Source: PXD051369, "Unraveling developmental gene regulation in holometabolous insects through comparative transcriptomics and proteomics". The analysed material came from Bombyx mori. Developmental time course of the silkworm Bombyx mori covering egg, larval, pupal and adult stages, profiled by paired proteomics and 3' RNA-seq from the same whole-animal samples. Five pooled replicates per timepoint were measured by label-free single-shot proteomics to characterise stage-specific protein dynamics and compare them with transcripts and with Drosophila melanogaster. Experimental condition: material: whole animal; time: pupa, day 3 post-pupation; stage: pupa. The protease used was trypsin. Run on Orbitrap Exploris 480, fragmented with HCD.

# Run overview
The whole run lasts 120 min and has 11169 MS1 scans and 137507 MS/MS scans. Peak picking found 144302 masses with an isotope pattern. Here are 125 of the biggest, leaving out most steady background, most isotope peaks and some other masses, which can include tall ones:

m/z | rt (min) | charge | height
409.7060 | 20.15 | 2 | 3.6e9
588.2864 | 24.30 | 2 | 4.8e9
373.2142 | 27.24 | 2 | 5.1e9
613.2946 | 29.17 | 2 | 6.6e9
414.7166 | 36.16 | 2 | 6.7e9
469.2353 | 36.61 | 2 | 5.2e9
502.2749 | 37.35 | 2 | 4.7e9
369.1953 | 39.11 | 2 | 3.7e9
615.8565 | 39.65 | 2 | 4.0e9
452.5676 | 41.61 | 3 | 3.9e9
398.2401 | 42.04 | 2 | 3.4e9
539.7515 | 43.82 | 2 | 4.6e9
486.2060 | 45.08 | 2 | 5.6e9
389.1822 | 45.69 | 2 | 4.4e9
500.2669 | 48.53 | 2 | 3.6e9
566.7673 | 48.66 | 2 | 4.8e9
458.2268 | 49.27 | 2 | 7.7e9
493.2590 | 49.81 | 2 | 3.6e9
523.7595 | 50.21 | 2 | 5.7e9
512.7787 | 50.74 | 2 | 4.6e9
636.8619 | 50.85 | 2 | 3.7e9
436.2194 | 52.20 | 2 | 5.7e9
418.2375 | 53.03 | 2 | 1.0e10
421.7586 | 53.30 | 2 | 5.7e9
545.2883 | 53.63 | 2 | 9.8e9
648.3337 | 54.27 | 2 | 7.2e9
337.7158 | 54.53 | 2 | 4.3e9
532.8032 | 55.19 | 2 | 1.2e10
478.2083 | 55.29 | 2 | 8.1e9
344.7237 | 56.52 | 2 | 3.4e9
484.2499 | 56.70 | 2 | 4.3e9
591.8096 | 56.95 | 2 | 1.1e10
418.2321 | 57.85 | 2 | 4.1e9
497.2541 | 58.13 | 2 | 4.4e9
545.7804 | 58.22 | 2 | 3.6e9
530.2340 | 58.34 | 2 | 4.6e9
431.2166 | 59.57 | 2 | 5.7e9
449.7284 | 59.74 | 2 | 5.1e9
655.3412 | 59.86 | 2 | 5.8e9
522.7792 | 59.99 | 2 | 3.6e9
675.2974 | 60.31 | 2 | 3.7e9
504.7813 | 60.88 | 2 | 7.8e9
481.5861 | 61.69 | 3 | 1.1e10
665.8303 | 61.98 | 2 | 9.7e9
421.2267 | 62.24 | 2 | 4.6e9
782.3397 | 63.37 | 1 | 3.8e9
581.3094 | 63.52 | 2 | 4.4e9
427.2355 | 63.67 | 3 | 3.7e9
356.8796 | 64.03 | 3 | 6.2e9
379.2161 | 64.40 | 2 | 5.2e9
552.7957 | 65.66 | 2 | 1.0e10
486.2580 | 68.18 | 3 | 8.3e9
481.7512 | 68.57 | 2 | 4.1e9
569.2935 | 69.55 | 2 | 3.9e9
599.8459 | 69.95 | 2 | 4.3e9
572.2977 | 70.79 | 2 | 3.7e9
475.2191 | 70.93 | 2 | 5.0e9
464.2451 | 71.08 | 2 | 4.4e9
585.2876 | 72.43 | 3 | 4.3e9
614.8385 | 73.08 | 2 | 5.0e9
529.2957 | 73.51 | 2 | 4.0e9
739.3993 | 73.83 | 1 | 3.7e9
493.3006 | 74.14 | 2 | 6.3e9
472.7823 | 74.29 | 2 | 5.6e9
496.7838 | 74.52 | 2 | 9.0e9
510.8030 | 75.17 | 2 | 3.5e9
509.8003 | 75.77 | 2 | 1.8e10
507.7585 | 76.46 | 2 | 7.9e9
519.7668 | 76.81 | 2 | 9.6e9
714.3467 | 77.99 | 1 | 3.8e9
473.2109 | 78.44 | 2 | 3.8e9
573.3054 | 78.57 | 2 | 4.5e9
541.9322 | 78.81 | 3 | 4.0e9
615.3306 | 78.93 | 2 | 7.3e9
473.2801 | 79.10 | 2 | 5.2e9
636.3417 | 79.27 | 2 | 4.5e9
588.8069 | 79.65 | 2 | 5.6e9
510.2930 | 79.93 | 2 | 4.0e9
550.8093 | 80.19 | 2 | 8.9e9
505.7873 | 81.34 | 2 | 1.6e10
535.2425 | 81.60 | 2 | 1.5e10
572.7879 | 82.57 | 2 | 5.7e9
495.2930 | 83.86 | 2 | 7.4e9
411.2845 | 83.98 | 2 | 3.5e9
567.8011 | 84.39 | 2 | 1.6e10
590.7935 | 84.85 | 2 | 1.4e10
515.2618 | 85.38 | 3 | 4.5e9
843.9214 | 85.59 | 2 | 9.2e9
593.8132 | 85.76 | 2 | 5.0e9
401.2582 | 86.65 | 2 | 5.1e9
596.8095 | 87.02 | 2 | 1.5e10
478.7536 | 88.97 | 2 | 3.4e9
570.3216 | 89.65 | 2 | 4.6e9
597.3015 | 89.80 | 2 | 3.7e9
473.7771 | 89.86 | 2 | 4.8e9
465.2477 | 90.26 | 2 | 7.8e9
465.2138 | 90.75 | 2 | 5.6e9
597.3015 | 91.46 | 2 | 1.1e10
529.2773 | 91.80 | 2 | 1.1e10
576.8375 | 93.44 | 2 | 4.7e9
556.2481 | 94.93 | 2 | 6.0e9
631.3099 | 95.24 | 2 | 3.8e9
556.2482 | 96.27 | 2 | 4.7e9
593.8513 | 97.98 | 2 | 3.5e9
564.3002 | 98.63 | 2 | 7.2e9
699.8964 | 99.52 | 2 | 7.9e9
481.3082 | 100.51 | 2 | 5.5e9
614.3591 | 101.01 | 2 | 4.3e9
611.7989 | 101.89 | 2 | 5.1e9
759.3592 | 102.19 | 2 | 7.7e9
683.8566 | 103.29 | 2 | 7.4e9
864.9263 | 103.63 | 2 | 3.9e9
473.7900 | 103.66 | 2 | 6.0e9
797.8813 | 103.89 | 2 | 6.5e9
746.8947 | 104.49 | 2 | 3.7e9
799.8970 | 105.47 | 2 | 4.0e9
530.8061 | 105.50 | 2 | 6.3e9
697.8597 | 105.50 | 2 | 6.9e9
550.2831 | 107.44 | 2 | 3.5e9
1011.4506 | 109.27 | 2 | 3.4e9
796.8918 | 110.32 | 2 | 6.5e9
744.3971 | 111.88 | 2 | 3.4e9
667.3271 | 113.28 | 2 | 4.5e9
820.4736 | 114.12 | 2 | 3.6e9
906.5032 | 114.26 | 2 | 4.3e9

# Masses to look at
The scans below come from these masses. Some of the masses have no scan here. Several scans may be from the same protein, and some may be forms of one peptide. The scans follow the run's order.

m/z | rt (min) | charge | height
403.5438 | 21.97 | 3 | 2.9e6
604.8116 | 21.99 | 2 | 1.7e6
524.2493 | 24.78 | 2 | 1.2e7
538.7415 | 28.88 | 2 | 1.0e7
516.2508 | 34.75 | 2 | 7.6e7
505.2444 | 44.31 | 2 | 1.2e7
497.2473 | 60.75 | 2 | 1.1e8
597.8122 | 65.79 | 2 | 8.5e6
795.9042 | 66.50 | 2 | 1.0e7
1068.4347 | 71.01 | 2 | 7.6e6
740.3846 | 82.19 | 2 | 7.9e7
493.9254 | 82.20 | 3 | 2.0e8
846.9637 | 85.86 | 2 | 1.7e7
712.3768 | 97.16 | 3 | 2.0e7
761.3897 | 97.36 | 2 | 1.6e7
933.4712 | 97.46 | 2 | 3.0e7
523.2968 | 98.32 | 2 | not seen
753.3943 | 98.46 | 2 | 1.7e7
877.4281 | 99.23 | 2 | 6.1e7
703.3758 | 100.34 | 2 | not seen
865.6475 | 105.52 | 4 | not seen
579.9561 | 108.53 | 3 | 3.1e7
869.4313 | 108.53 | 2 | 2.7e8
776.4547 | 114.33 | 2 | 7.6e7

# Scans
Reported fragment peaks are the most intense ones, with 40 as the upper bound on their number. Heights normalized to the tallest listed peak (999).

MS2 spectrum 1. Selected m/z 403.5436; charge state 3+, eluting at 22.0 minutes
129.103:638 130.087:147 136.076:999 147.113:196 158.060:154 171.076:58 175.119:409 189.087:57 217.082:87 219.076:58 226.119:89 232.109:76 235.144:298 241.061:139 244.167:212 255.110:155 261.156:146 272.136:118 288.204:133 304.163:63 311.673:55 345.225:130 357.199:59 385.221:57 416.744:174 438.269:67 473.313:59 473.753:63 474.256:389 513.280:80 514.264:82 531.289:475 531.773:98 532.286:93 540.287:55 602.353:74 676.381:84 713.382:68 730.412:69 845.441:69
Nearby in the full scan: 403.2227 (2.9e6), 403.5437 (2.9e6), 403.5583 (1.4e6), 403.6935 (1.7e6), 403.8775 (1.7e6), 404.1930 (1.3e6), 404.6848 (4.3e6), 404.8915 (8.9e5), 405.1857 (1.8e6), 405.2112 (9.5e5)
Labelled peaks: y1 +K 147.113 | y2 +P 244.167 | y4 +TK 473.313 | y5 +E 602.353 | y6 +Q 730.412 | y7 +D 845.441 | y8++ +T 473.753 | y1-H2O 129.103 | y1-NH3 130.087 | y6-NH3 713.382 | y6-NH3++ 357.199 | a2 235.144 | imm. Y 136.076
Putative IDs: {"YVTDQETKPK": "high"}
Protein: Mitotic checkpoint protein BUB3 (101738254, A0A8R1WI14)

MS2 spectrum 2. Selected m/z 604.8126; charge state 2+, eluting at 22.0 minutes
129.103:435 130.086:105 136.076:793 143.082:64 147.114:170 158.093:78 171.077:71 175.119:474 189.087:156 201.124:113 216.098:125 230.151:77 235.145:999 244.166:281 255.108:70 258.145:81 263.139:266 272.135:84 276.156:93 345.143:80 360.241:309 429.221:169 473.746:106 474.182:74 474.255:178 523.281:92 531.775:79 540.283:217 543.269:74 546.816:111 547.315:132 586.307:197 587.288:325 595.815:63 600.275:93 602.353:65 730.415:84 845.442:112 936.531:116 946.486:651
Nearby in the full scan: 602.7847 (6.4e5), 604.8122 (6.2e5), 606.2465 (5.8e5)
Same neutral mass as scan 1, at another charge and at about the same time. The peaks in common include scan 1's y1, y2, y5, y6, y7 and y8++.
Labelled peaks: y1 +K 147.114 | y2 +P 244.166 | y5 +ETK 602.353 | y6 +Q 730.415 | y7 +D 845.442 | y8 +T 946.486 | y8++ 473.746 | y9++ +V 523.281 | b2 +YV 263.139 | y1-H2O 129.103 | y1-NH3 130.086 | a2 235.145 | internal-VT 201.124 | internal-TK 230.151 | internal-TDQ 345.143 | internal-TDQE 474.182 | imm. Y 136.076
Putative IDs: {"YVTDQETKPK": "high"}
Protein: Mitotic checkpoint protein BUB3 (101738254, A0A8R1WI14)

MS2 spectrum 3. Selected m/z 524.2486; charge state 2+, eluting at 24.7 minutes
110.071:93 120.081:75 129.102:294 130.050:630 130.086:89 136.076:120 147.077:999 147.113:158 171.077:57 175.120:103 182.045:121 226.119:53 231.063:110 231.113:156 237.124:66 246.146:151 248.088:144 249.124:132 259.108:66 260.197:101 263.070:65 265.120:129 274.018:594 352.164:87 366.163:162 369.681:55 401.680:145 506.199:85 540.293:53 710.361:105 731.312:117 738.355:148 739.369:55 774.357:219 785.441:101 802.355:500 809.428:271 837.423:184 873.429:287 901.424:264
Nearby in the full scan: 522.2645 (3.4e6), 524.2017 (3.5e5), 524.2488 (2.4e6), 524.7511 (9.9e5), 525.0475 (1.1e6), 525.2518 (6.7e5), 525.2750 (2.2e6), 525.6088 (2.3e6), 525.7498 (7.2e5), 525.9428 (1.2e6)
Labelled peaks: y1 +Q 147.077 | y2 +V 246.146 | b2 +DM[+15.9949] 263.070 | b4 +SR 506.199 | b6 +PQ 731.312 | b6++ 366.163 | b7 +A 802.355 | b7++ 401.680 | b8 +V 901.424 | y1-NH3 130.050 | b7-CH4SO 738.355 | b8-CH4SO 837.423 | a7 774.357 | a8 873.429 | internal-PQ 226.119
Putative IDs: {"DM[+15.9949]SRPQAVQ": "high"}
Protein: 40S ribosomal protein S26 (RpS26, Q5UAL7)

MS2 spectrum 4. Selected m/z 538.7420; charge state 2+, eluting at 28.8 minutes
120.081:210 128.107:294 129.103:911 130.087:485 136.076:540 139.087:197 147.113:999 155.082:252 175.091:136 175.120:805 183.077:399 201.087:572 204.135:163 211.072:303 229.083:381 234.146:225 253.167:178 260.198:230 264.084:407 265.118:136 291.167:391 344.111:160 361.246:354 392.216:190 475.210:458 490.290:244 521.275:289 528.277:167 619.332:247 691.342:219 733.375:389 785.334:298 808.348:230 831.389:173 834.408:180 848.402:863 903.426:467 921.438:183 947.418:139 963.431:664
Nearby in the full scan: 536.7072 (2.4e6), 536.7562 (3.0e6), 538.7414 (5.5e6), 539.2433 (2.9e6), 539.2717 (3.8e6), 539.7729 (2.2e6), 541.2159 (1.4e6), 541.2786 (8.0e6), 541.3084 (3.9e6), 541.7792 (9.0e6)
Labelled peaks: y1 +K 147.113 | y2 +I 260.198 | y3 +T 361.246 | y4 +E 490.290 | y5 +E 619.332 | y6 +N 733.375 | y7 +D 848.402 | y8 +D 963.431 | b2 +[+42.0106]-AD 229.083 | b3 +D 344.111 | y1-H2O 129.103 | y1-NH3 130.087 | b2-H2O 211.072 | a2 201.087
Putative IDs: {"[+42.0106]-ADDNEETIK": "fairly high"}
Protein: adenylate kinase (101736367, A0A8R2C7G5)

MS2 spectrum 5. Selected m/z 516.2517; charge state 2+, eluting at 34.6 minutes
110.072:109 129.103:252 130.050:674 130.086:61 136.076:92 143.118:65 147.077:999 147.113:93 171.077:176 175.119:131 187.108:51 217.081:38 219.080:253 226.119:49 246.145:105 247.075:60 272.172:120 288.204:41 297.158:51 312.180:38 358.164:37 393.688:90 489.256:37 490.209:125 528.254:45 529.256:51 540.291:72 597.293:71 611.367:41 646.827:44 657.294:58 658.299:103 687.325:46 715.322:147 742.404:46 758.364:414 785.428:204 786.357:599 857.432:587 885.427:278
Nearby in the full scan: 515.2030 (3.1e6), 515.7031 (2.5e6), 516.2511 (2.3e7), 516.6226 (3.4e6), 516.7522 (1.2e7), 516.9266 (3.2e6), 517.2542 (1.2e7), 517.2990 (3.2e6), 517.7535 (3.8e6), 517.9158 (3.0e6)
Against scan 3, the neutral mass is about 15.99 Da lighter. The peaks in common include scan 3's y1 and y2. Moved by the same mass, divided by the ion's charge: scan 3's b2 to 247.075, b4 to 490.209, b6 to 715.322, b6++ to 358.164, b7 to 786.357.
Labelled peaks: y1 +Q 147.077 | y2 +V 246.145 | y7 785.428 | b2 +DM 247.075 | b4 +SR 490.209 | b6 +PQ 715.322 | b6++ 358.164 | b7 +A 786.357 | b8 +V 885.427 | y1-NH3 130.050 | a2 219.080 | a6 687.325 | a7 758.364 | a8 857.432 | internal-PQ 226.119 | internal-PQA 297.158
Putative IDs: {"DMSRPQAVQ": "high"}
Protein: 40S ribosomal protein S26 (RpS26, Q5UAL7)

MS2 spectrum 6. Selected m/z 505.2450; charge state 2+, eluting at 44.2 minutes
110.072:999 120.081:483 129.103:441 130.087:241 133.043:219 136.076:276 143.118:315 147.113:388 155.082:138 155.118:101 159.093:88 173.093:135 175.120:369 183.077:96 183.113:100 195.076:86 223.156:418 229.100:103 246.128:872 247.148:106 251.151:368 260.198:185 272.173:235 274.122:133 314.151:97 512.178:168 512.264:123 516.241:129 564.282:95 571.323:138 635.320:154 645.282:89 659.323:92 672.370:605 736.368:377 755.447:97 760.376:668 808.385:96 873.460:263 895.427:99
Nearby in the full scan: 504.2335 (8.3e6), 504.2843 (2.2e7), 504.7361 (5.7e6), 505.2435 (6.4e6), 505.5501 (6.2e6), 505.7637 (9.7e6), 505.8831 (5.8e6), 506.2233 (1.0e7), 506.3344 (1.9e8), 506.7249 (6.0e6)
Labelled peaks: y1 +R 175.120 | y4 +IM[+15.9949]E 564.282 | y5 +A 635.320 | y6 +T 736.368 | b2 +C[+57.0215]L 274.122 | y5-CH4SO 571.323 | y6-CH4SO 672.370 | a1 133.043 | a2 246.128
Putative IDs: {"C[+57.0215]LTAIM[+15.9949]ER": "high"}
Protein: adenylate kinase (101736367, A0A8R2C7G5)

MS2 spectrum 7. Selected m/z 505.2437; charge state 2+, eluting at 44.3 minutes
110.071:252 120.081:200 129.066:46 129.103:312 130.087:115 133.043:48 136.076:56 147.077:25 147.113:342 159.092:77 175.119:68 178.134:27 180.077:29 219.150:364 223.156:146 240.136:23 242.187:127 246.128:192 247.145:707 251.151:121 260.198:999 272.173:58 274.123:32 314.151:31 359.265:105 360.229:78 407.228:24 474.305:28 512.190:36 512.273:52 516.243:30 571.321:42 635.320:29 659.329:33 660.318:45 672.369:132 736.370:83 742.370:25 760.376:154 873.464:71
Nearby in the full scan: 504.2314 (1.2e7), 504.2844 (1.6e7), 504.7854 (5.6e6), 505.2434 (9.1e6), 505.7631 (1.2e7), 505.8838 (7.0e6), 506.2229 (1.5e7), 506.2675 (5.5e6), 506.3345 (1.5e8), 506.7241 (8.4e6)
The same precursor as scan 6 and at about the same time. The peaks in common include scan 6's b2, y1, y5 and y6.
Labelled peaks: y1 +R 175.119 | y5 635.320 | y6 +T 736.370 | b2 +C[+57.0215]L 274.123 | y5-CH4SO 571.321 | y6-CH4SO 672.369 | a1 133.043 | a2 246.128
Putative IDs: {"C[+57.0215]LTAIM[+15.9949]ER": "low"}
Protein: adenylate kinase (101736367, A0A8R2C7G5), if the peptide is right

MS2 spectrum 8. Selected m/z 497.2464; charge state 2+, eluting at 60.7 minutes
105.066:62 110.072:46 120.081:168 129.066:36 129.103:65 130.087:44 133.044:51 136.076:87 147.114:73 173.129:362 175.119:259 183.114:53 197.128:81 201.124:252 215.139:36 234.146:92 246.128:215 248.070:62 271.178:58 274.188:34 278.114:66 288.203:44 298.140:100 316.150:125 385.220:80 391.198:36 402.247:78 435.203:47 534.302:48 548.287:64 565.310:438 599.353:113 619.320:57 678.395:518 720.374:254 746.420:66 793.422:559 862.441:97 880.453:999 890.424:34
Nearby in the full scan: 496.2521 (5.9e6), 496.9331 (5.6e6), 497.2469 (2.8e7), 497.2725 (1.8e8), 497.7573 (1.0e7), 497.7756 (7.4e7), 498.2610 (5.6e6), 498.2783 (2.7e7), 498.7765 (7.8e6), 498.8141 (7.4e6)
Relative to scan 6, this peptide measures about 16.00 Da lighter. Shared peaks include that scan's y1. Moved by the same mass: scan 6's y4 to 548.287, y5 to 619.320, y6 to 720.374.
Labelled peaks: y1 +R 175.119 | y3 +ME 435.203 | y4 +I 548.287 | y5 +A 619.320 | y6 +T 720.374 | a1 133.044 | a2 246.128
Putative IDs: {"C[+57.0215]LTAIMER": "fairly high"}
Protein: adenylate kinase (101736367, A0A8R2C7G5)

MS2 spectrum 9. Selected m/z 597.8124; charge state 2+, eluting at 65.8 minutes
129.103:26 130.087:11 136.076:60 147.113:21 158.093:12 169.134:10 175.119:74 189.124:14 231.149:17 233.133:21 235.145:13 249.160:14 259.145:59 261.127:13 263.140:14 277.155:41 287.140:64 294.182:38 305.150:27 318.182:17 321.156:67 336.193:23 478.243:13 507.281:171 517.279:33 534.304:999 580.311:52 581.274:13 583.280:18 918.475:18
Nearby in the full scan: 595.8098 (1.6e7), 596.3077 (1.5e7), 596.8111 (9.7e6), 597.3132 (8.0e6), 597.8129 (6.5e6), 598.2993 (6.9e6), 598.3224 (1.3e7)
Labelled peaks: y1 +R 175.119 | b2 +LY 277.155 | y1-NH3 158.093 | y2-NH3 287.140 | b2-H2O 259.145 | a2 249.160 | imm. Y 136.076
Putative IDs: {"LYDVTANIER picked at isotope +1": "very low"}
Protein: Mitotic checkpoint protein BUB3 (101738254, A0A8R1WI14), if the peptide is right

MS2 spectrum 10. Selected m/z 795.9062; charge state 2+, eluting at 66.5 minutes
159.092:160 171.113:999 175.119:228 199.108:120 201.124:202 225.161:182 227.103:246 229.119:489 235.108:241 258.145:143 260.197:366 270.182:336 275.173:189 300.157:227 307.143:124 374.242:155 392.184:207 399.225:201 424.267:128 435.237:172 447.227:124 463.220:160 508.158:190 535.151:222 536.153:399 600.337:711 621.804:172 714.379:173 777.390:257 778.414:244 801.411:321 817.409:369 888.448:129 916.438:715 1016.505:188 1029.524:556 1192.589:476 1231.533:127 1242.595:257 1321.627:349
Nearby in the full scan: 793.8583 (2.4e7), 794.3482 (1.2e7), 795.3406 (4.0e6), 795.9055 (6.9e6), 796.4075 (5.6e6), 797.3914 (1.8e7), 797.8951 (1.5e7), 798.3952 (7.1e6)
Labelled peaks: y2 +QK 275.173 | y3 +V 374.242 | y5 +PE 600.337 | y6 +N 714.379 | y7 +S 801.411 | y8 +D 916.438 | y9 +L 1029.524 | y10 +Y 1192.589 | y11 +E 1321.627 | b2 +VA 171.113 | b3 +V 270.182 | b4 +E 399.225 | y2-NH3 258.145 | internal-PE-CO 199.108 | internal-VE-CO 201.124 | internal-PE 227.103 | internal-VE 229.119 | internal-AVE 300.157 | internal-VEY 392.184 | internal-AVEY 463.220
Putative IDs: {"VAVEYLDSNPEVQK": "high"}
Protein: Mitotic checkpoint protein BUB3 (101738254, A0A8R1WI14)
Further peaks fit a co-eluting peptide: YALPEGAAPETVESR, 2+, precursor 795.40. Ions: y1 175.119 | b2 235.108 | y7 817.409 | y8 888.448 | y10 1016.505 | y12 1242.595

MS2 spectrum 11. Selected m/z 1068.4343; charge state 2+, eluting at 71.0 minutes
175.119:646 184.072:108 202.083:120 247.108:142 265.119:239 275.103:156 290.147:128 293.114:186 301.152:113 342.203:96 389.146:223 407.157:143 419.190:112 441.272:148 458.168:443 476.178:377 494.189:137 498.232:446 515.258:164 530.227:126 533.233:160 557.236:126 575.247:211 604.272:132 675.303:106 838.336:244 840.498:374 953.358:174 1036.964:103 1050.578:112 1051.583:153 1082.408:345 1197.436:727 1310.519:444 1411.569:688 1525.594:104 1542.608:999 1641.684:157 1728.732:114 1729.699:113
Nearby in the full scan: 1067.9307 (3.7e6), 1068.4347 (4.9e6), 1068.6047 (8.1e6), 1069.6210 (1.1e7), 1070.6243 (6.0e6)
Labelled peaks: nothing assigned
Putative IDs: no confident match

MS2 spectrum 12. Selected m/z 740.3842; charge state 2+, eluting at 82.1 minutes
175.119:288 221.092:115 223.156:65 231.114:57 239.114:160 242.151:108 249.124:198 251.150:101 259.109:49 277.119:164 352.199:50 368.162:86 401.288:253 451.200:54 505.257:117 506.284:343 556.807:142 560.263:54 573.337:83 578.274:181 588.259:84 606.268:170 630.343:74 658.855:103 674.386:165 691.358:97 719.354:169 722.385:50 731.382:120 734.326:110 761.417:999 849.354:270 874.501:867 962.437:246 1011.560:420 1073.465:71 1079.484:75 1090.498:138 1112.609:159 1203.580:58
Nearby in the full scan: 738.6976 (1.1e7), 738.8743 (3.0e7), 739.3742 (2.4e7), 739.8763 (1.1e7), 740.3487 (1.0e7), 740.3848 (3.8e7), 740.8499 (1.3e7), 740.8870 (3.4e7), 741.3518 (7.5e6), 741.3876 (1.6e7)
Labelled peaks: y1 +R 175.119 | y3 +LL 401.288 | y5 +GD 573.337 | y6 +T 674.386 | y7 +S 761.417 | y8 +L 874.501 | y9 +H 1011.560 | y9++ 506.284 | y10 +T 1112.609 | y10++ 556.807 | y11++ +F 630.343 | y12++ +G 658.855 | b2 +YG 221.092 | b3 +F 368.162 | b5 +TH 606.268 | b6 +L 719.354 | b10 1079.484 | b4-H2O 451.200 | b5-H2O 588.259 | a5 578.274 | a6 691.358 | prec-H2O++ 731.382 | internal-HL-CO 223.156 | internal-FT-H2O 231.114 | internal-TH 239.114 | internal-FT 249.124 | internal-HL 251.150 | internal-THL 352.199
Putative IDs: {"YGFTHLSTGDLLR": "high"}
Protein: adenylate kinase (101736367, A0A8R2C7G5)

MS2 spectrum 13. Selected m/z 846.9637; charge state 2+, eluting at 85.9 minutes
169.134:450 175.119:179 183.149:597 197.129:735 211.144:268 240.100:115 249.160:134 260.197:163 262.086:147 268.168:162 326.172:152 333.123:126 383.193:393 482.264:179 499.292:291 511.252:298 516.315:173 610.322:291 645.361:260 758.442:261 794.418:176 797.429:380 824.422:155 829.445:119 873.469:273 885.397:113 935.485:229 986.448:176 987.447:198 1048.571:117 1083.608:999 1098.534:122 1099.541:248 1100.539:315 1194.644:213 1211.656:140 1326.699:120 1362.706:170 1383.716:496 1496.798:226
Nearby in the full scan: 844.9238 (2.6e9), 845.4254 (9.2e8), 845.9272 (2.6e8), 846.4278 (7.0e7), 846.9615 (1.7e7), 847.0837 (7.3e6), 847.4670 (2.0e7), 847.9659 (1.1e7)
Labelled peaks: y2 +IK 260.197 | y4 +QQ 516.315 | y5 +E 645.361 | y6 +I 758.442 | y7 +D 873.469 | y9 +PI 1083.608 | y10 +Q 1211.656 | y11 +D 1326.699 | y12 +G 1383.716 | y13 +I 1496.798 | y14++ +P 797.429 | b2 +VP 197.129 | b5 +IGD 482.264 | b6 +Q 610.322 | b9 +PID 935.485 | b10 +I 1048.571 | y4-NH3 499.292 | y10-NH3 1194.644 | a2 169.134 | internal-PI-CO 183.149 | internal-PI 211.144 | internal-PIG 268.168 | internal-PID 326.172 | internal-PIGD 383.193 | internal-PIGDQ 511.252
Putative IDs: {"VPIGDQPIDIEQQIK": "high"}
Protein: Dynamin (A0A8R2C700)

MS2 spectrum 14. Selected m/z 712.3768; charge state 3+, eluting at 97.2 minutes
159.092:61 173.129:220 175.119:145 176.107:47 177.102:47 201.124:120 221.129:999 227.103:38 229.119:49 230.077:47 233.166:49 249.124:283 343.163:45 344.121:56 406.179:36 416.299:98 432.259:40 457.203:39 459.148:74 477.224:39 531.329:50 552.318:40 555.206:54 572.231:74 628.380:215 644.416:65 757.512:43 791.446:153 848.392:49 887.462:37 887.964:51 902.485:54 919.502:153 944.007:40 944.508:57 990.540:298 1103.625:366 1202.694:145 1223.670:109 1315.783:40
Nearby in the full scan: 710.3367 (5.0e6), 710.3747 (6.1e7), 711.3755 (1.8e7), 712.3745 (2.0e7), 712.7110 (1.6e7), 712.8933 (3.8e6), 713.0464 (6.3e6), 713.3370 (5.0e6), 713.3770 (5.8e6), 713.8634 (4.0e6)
Labelled peaks: y1 +R 175.119 | y3 +KL 416.299 | y4 +D 531.329 | y5 +P 628.380 | y6 +Y 791.446 | y7 +Q 919.502 | y8 +A 990.540 | y9 +L 1103.625 | y9++ 552.318 | y10 +V 1202.694 | y11 +L 1315.783 | y15++ 887.462 | y16++ +L 944.007 | b2 +TF 249.124 | a2 221.129 | internal-LD-CO 201.124 | internal-LD 229.119 | internal-DN 230.077 | internal-LDN 343.163 | internal-DNN 344.121 | internal-LDNN 457.203 | internal-DNND 459.148 | y15++ isotope 887.964 | y16++ isotope 944.508
Putative IDs: {"TFLDNNDLVLAQYPDKLR": "high"}
Protein: adenylate kinase (101736367, A0A8R2C7G5)

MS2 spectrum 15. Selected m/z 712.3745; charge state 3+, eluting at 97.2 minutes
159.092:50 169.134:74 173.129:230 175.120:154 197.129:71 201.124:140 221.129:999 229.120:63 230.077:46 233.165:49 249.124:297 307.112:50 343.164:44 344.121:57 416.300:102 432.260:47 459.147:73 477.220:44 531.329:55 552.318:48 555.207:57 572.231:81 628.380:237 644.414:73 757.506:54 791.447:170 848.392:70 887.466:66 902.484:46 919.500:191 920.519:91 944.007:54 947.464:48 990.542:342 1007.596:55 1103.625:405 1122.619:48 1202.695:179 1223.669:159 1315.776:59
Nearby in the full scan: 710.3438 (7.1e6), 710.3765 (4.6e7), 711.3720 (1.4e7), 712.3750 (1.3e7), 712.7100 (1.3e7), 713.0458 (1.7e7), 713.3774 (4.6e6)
Same precursor as scan 14 and at about the same time. The peaks in common include scan 14's y7, y8, y9, y9++, y10, y11, y15++ and y16++.
Labelled peaks: y1 +R 175.120 | y3 +KL 416.300 | y4 +D 531.329 | y5 +P 628.380 | y6 +Y 791.447 | y7 +Q 919.500 | y8 +A 990.542 | y9 +L 1103.625 | y9++ 552.318 | y10 +V 1202.695 | y11 +L 1315.776 | y15++ 887.466 | y16++ +L 944.007 | b2 +TF 249.124 | y7-NH3 902.484 | a2 221.129 | internal-LD-CO 201.124 | internal-LD 229.120 | internal-DN 230.077 | internal-LDN 343.164 | internal-DNN 344.121 | internal-DNND 459.147
Putative IDs: {"TFLDNNDLVLAQYPDKLR": "high"}
Protein: adenylate kinase (101736367, A0A8R2C7G5)

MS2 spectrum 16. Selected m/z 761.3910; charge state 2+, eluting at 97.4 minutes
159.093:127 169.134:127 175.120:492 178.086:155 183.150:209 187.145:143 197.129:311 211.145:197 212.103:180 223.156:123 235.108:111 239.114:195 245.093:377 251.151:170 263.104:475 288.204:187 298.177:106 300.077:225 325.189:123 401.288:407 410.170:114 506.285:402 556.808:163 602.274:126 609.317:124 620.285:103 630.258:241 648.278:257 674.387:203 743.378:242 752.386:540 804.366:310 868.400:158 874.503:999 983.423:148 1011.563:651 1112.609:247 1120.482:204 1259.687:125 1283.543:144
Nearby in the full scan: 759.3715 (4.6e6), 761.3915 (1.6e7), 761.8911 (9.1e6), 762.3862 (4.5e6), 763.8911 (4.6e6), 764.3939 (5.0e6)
Compared with scan 12, this peptide measures about 42.01 Da heavier. The peaks in common include scan 12's y1, y3, y6, y8, y9, y9++, y10 and y10++. Moved by the same mass: scan 12's b2 to 263.104, b3 to 410.170, b5 to 648.278.
Labelled peaks: y1 +R 175.120 | y2 +L 288.204 | y3 +L 401.288 | y6 +TGD 674.387 | y8 +LS 874.503 | y9 +H 1011.563 | y9++ 506.285 | y10 +T 1112.609 | y10++ 556.808 | y11 +F 1259.687 | b2 +[+42.0106]-YG 263.104 | b3 +F 410.170 | b5 +TH 648.278 | b2-H2O 245.093 | a1 178.086 | a2 235.108 | a5 620.285 | prec-H2O++ 752.386 | internal-HL-CO 223.156 | internal-TH 239.114 | internal-HL 251.151
Putative IDs: {"[+42.0106]-YGFTHLSTGDLLR": "fairly high"}
Protein: adenylate kinase (101736367, A0A8R2C7G5)

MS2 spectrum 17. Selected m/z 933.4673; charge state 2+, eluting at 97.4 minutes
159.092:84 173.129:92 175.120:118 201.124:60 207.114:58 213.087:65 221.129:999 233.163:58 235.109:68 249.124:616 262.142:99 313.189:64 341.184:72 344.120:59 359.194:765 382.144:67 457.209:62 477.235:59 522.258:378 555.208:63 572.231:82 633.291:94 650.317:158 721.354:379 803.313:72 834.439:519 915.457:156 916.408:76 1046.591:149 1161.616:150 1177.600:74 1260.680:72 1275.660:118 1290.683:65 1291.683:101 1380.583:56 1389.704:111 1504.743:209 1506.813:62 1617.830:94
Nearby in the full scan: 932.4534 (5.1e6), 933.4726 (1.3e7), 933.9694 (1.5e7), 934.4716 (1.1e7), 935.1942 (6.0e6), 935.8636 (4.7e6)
Compared with scan 15, this peptide measures about 269.18 Da lighter. Recurring here: scan 15's b2. Shifted by that mass: that scan's y4 to 262.142 (y2 here), y5 to 359.194 (y3 here), y6 to 522.258 (y4 here), y7 to 650.317 (y5 here), y8 to 721.354 (y6 here).
Labelled peaks: y2 +DK 262.142 | y3 +P 359.194 | y4 +Y 522.258 | y5 +Q 650.317 | y6 +A 721.354 | y7 +L 834.439 | y9 +LV 1046.591 | y10 +D 1161.616 | y11 +N 1275.660 | y12 +N 1389.704 | y13 +D 1504.743 | y14 +L 1617.830 | b2 +TF 249.124 | b4 +LD 477.235 | y3-H2O 341.184 | y5-NH3 633.291 | b8-NH3 916.408 | a2 221.129 | internal-PD 213.087 | internal-LAQ 313.189 | internal-DNN 344.120 | internal-LDNN 457.209
Putative IDs: {"TFLDNNDLVLAQYPDK": "high"}
Protein: adenylate kinase (101736367, A0A8R2C7G5)

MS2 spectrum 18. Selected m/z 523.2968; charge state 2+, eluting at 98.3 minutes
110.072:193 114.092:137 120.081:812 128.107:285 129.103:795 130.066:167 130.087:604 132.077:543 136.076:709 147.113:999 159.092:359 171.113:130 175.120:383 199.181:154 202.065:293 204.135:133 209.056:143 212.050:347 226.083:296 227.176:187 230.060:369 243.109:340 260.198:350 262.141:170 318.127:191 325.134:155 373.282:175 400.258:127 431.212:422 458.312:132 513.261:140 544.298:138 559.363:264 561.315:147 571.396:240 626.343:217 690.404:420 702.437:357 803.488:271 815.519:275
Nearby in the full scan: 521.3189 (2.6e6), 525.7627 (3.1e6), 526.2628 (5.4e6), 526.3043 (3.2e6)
Labelled peaks: y1 +K 147.113 | y2 +I 260.198 | y3 +L 373.282 | y4 +W 559.363 | y5 +M 690.404 | y6 +L 803.488 | b2 +NQ 243.109 | y1-H2O 129.103 | y1-NH3 130.087 | b2-NH3 226.083 | internal-LMW 431.212 | internal-LMWL 544.298 | imm. W 159.092
Putative IDs: {"NQLMWLIK": "high"}
Protein: SOSS complex subunit A homolog (A0A8R2DMS5)

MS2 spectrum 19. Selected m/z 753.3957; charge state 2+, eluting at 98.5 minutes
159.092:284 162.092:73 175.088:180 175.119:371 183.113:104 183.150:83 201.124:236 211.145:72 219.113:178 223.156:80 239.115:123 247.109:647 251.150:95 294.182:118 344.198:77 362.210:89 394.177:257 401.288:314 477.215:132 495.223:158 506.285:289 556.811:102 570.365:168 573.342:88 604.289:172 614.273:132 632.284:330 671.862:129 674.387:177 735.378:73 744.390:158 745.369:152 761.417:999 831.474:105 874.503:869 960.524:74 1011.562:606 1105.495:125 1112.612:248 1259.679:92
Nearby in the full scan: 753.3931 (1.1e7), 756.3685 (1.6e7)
Relative to scan 12, the neutral mass is about 26.02 Da heavier. The peaks in common include that scan's y5, y6, y7, y8, y9, y9++, y10 and y10++. Moved by the same mass: that scan's b2 to 247.109, b3 to 394.177, b5 to 632.284, b6 to 745.369, b10 to 1105.495.
Labelled peaks: y1 +R 175.119 | y3 +LL 401.288 | y5 +GD 573.342 | y6 +T 674.387 | y7 +S 761.417 | y8 +L 874.503 | y9 +H 1011.562 | y9++ 506.285 | y10 +T 1112.612 | y10++ 556.811 | y11 +F 1259.679 | b2 +[+26.0157]-YG 247.109 | b3 +F 394.177 | b4 +T 495.223 | b5 +H 632.284 | b6 +L 745.369 | b10 1105.495 | b4-H2O 477.215 | b5-H2O 614.273 | a1 162.092 | a2 219.113 | a5 604.289 | prec-H2O++ 744.390 | internal-LS-H2O 183.113 | internal-LS 201.124 | internal-HL-CO 223.156 | internal-TH 239.115 | internal-HL 251.150
Putative IDs: {"[+26.0157]-YGFTHLSTGDLLR": "medium"}
Protein: adenylate kinase (101736367, A0A8R2C7G5), if the peptide is right

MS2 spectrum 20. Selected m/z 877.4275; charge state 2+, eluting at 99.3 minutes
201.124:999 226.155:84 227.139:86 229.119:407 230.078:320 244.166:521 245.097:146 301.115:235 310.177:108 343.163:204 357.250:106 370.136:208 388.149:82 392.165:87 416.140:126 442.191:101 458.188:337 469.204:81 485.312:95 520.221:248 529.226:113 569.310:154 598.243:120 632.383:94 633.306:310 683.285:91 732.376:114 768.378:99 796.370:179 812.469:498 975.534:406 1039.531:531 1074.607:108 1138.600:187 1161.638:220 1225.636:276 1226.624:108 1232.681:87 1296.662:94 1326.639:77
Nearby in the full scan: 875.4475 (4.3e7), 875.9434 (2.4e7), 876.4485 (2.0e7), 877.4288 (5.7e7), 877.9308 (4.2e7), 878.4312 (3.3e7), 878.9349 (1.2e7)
Labelled peaks: y2 +PK 244.166 | y3 +L 357.250 | y4 +Q 485.312 | y5 +F 632.383 | y8 +YPM[+15.9949] 1039.531 | y9 +V 1138.600 | y10 +S 1225.636 | y11 +A 1296.662 | b2 +DI 229.119 | b3 +N 343.163 | b4 +D 458.188 | b5 +A 529.226 | y2-H2O 226.155 | y2-NH3 227.139 | y7-CH4SO 812.469 | y8-CH4SO 975.534 | y9-CH4SO 1074.607 | y10-CH4SO 1161.638 | b6-H2O 598.243 | a2 201.124 | internal-ND 230.078 | internal-PM[+15.9949] 245.097 | internal-NDA 301.115 | internal-NDAS 388.149 | internal-PM[+15.9949]F 392.165 | internal-PM[+15.9949]FQ 520.221 | internal-PM[+15.9949]FQL 633.306
Putative IDs: {"DINDASVYPM[+15.9949]FQLPK": "high"}
Protein: 40S ribosomal protein S26 (RpS26, Q5UAL7)

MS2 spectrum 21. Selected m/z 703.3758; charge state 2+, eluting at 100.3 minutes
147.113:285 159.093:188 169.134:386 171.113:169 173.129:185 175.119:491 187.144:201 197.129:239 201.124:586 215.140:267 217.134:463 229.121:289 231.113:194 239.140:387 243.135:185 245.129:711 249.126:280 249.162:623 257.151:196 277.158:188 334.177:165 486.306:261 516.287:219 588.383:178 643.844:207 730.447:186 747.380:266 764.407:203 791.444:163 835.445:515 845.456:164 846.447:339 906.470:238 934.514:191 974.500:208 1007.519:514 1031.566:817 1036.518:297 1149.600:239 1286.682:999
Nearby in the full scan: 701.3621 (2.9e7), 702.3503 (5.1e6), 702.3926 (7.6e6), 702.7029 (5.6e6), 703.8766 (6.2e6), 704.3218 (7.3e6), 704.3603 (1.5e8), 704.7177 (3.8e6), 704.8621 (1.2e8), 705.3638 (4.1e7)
Labelled peaks: nothing assigned
Putative IDs: no reliable match
Some peaks fit a peptide that may have been co-isolated: IYGEPFLPSKEDLMPLTR, 3+, precursor 702.70. Ions: y1 175.119 | b3 334.177 | y4 486.306 | y7 845.456 | y8 974.500 | y11 1286.682

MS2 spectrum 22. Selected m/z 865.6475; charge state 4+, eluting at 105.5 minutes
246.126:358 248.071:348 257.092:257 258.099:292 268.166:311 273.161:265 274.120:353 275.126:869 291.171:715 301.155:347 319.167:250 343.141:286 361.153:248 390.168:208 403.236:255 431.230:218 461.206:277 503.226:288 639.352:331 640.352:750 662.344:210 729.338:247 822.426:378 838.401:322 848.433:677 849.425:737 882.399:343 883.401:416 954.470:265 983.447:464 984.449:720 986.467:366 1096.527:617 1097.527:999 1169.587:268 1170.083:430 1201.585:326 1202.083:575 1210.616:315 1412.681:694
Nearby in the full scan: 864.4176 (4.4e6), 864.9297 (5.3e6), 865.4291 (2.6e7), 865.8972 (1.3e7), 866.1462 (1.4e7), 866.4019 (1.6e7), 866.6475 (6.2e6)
Labelled peaks: nothing assigned
Putative IDs: not identified

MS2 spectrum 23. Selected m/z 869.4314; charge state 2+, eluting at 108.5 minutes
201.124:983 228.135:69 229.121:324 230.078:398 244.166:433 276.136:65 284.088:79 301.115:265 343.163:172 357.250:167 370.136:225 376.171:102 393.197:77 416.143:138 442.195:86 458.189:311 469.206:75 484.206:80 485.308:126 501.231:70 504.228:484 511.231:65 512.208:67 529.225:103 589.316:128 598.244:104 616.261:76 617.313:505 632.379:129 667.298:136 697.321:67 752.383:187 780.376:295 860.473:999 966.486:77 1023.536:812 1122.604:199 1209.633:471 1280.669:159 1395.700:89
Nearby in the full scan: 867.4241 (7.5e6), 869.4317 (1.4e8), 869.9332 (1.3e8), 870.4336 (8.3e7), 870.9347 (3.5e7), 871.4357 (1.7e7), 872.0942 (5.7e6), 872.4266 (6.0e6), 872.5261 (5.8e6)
Relative to scan 20, this peptide measures about 15.99 Da lighter. Shared peaks include that scan's b2, b3, b4, b5, y2, y3, y4 and y5. Shifted by that mass: scan 20's y8 to 1023.536, y9 to 1122.604, y10 to 1209.633, y11 to 1280.669.
Labelled peaks: y2 +PK 244.166 | y3 +L 357.250 | y4 +Q 485.308 | y5 +F 632.379 | y7 +PM 860.473 | y8 +Y 1023.536 | y9 +V 1122.604 | y10 +S 1209.633 | y11 +A 1280.669 | y12 +D 1395.700 | b2 +DI 229.121 | b3 +N 343.163 | b4 +D 458.189 | b5 +A 529.225 | b6 +S 616.261 | b6-H2O 598.244 | b7-H2O 697.321 | a2 201.124 | a5 501.231 | internal-IN 228.135 | internal-ND 230.078 | internal-FQ 276.136 | internal-NDA 301.115 | internal-PMF 376.171 | internal-PMFQ 504.228 | internal-PMFQL 617.313
Putative IDs: {"DINDASVYPMFQLPK": "high"}
Protein: 40S ribosomal protein S26 (RpS26, Q5UAL7)

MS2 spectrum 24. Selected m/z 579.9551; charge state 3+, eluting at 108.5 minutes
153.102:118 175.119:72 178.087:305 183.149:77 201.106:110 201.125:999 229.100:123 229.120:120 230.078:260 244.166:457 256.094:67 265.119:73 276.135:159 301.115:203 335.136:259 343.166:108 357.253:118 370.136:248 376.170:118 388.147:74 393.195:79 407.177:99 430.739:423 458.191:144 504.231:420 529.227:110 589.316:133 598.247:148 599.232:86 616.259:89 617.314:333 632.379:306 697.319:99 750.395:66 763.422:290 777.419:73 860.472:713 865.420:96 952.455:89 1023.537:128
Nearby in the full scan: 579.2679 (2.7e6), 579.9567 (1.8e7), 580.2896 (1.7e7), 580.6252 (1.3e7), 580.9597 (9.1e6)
The same neutral mass as scan 23, at another charge and at about the same time. Shared peaks include that scan's b4, b5, b6, y2, y3, y5, y7 and y8.
Labelled peaks: y2 +PK 244.166 | y3 +L 357.253 | y5 +FQ 632.379 | y6 +M 763.422 | y7 +P 860.472 | y7++ 430.739 | y8 +Y 1023.537 | b2 +DI 229.120 | b3 +N 343.166 | b4 +D 458.191 | b5 +A 529.227 | b6 +S 616.259 | b6-H2O 598.247 | b6-NH3 599.232 | b7-H2O 697.319 | a2 201.125 | internal-PM-CO 201.106 | internal-PM 229.100 | internal-ND 230.078 | internal-FQ 276.135 | internal-NDA 301.115 | internal-PMF 376.170 | internal-NDAS 388.147 | internal-MFQ 407.177 | internal-PMFQ 504.231 | internal-PMFQL 617.314
Putative IDs: {"DINDASVYPMFQLPK": "high"}
Protein: 40S ribosomal protein S26 (RpS26, Q5UAL7)

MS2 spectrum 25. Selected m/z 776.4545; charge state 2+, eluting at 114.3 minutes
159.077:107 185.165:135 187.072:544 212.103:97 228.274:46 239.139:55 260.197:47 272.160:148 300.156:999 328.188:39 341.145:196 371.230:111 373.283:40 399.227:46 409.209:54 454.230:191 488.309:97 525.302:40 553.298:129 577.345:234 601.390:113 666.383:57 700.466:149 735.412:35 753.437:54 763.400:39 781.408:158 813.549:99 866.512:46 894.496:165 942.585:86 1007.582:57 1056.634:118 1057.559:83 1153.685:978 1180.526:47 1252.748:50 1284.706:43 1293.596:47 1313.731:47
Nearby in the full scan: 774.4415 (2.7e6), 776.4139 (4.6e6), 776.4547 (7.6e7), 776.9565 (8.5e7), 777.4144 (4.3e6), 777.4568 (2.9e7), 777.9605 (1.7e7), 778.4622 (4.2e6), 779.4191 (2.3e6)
Labelled peaks: y2 +LK 260.197 | y3 +L 373.283 | y4 +D 488.309 | y5 +L 601.390 | y6 +V 700.466 | y7 +I 813.549 | y8 +E 942.585 | y9 +N 1056.634 | y10 +P 1153.685 | y10++ 577.345 | y11 +V 1252.748 | b2 +GE 187.072 | b3 +L 300.156 | b4 +V 399.227 | a2 159.077 | a3 272.160 | a4 371.230 | internal-PN 212.103 | internal-VLD 328.188 | internal-PNE 341.145 | internal-PNEI 454.230 | internal-PNEIV 553.298 | internal-PNEIVL 666.383
Putative IDs: {"GELVPNEIVLDLLK": "high"}
Protein: adenylate kinase (101736367, A0A8R2C7G5)

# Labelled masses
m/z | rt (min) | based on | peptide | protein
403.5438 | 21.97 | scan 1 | YVTDQETKPK | Mitotic checkpoint protein BUB3 (A0A8R1WI14)
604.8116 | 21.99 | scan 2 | YVTDQETKPK | Mitotic checkpoint protein BUB3 (A0A8R1WI14)
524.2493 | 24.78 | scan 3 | DM[+15.9949]SRPQAVQ | RpS26
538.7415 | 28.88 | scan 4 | [+42.0106]-ADDNEETIK | adenylate kinase (A0A8R2C7G5)
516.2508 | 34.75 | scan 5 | DMSRPQAVQ | RpS26
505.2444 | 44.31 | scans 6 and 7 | C[+57.0215]LTAIM[+15.9949]ER | adenylate kinase (A0A8R2C7G5)
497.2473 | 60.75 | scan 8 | C[+57.0215]LTAIMER | adenylate kinase (A0A8R2C7G5)
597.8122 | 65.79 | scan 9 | LYDVTANIER picked at isotope +1 (only a guess) | Mitotic checkpoint protein BUB3 (A0A8R1WI14), if the peptide is right
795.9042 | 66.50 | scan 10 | VAVEYLDSNPEVQK | Mitotic checkpoint protein BUB3 (A0A8R1WI14)
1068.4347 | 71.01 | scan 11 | unlabelled | -
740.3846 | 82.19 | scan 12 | YGFTHLSTGDLLR | adenylate kinase (A0A8R2C7G5)
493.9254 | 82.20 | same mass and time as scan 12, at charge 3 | YGFTHLSTGDLLR | adenylate kinase (A0A8R2C7G5)
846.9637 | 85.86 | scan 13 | VPIGDQPIDIEQQIK | Dynamin (A0A8R2C700)
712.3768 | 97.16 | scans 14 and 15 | TFLDNNDLVLAQYPDKLR | adenylate kinase (A0A8R2C7G5)
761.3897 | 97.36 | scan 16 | [+42.0106]-YGFTHLSTGDLLR | adenylate kinase (A0A8R2C7G5)
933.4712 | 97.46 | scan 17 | TFLDNNDLVLAQYPDK | adenylate kinase (A0A8R2C7G5)
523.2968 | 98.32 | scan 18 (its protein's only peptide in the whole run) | NQLMWLIK | SOSS complex subunit A homolog (A0A8R2DMS5) (rests on one peptide)
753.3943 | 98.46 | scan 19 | [+26.0157]-YGFTHLSTGDLLR (uncertain) | adenylate kinase (A0A8R2C7G5), if the peptide is right
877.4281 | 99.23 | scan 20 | DINDASVYPM[+15.9949]FQLPK | RpS26
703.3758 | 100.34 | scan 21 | unlabelled | -
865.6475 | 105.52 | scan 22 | unlabelled | -
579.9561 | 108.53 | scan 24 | DINDASVYPMFQLPK | RpS26
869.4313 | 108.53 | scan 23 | DINDASVYPMFQLPK | RpS26
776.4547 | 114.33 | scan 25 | GELVPNEIVLDLLK | adenylate kinase (A0A8R2C7G5)

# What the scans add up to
- Scans 1, 2 and 10: 2 peptides of Mitotic checkpoint protein BUB3 (101738254, A0A8R1WI14). These scans cover residues 210-223 and 323-332 of its 332 residues. Scan 9 may belong here too.
- Scans 3, 5, 20, 23 and 24: 2 peptides of 40S ribosomal protein S26 (RpS26, Q5UAL7). These scans cover residues 52-66 and 105-113 of its 115 residues.
- Scans 4, 6, 8, 12, 14, 15, 16, 17 and 25: 6 peptides of adenylate kinase (101736367, A0A8R2C7G5). These scans cover residues 65-77, 89-110, 172-180 and 185-202 of its 226 residues. Scans 7 and 19 may belong here too.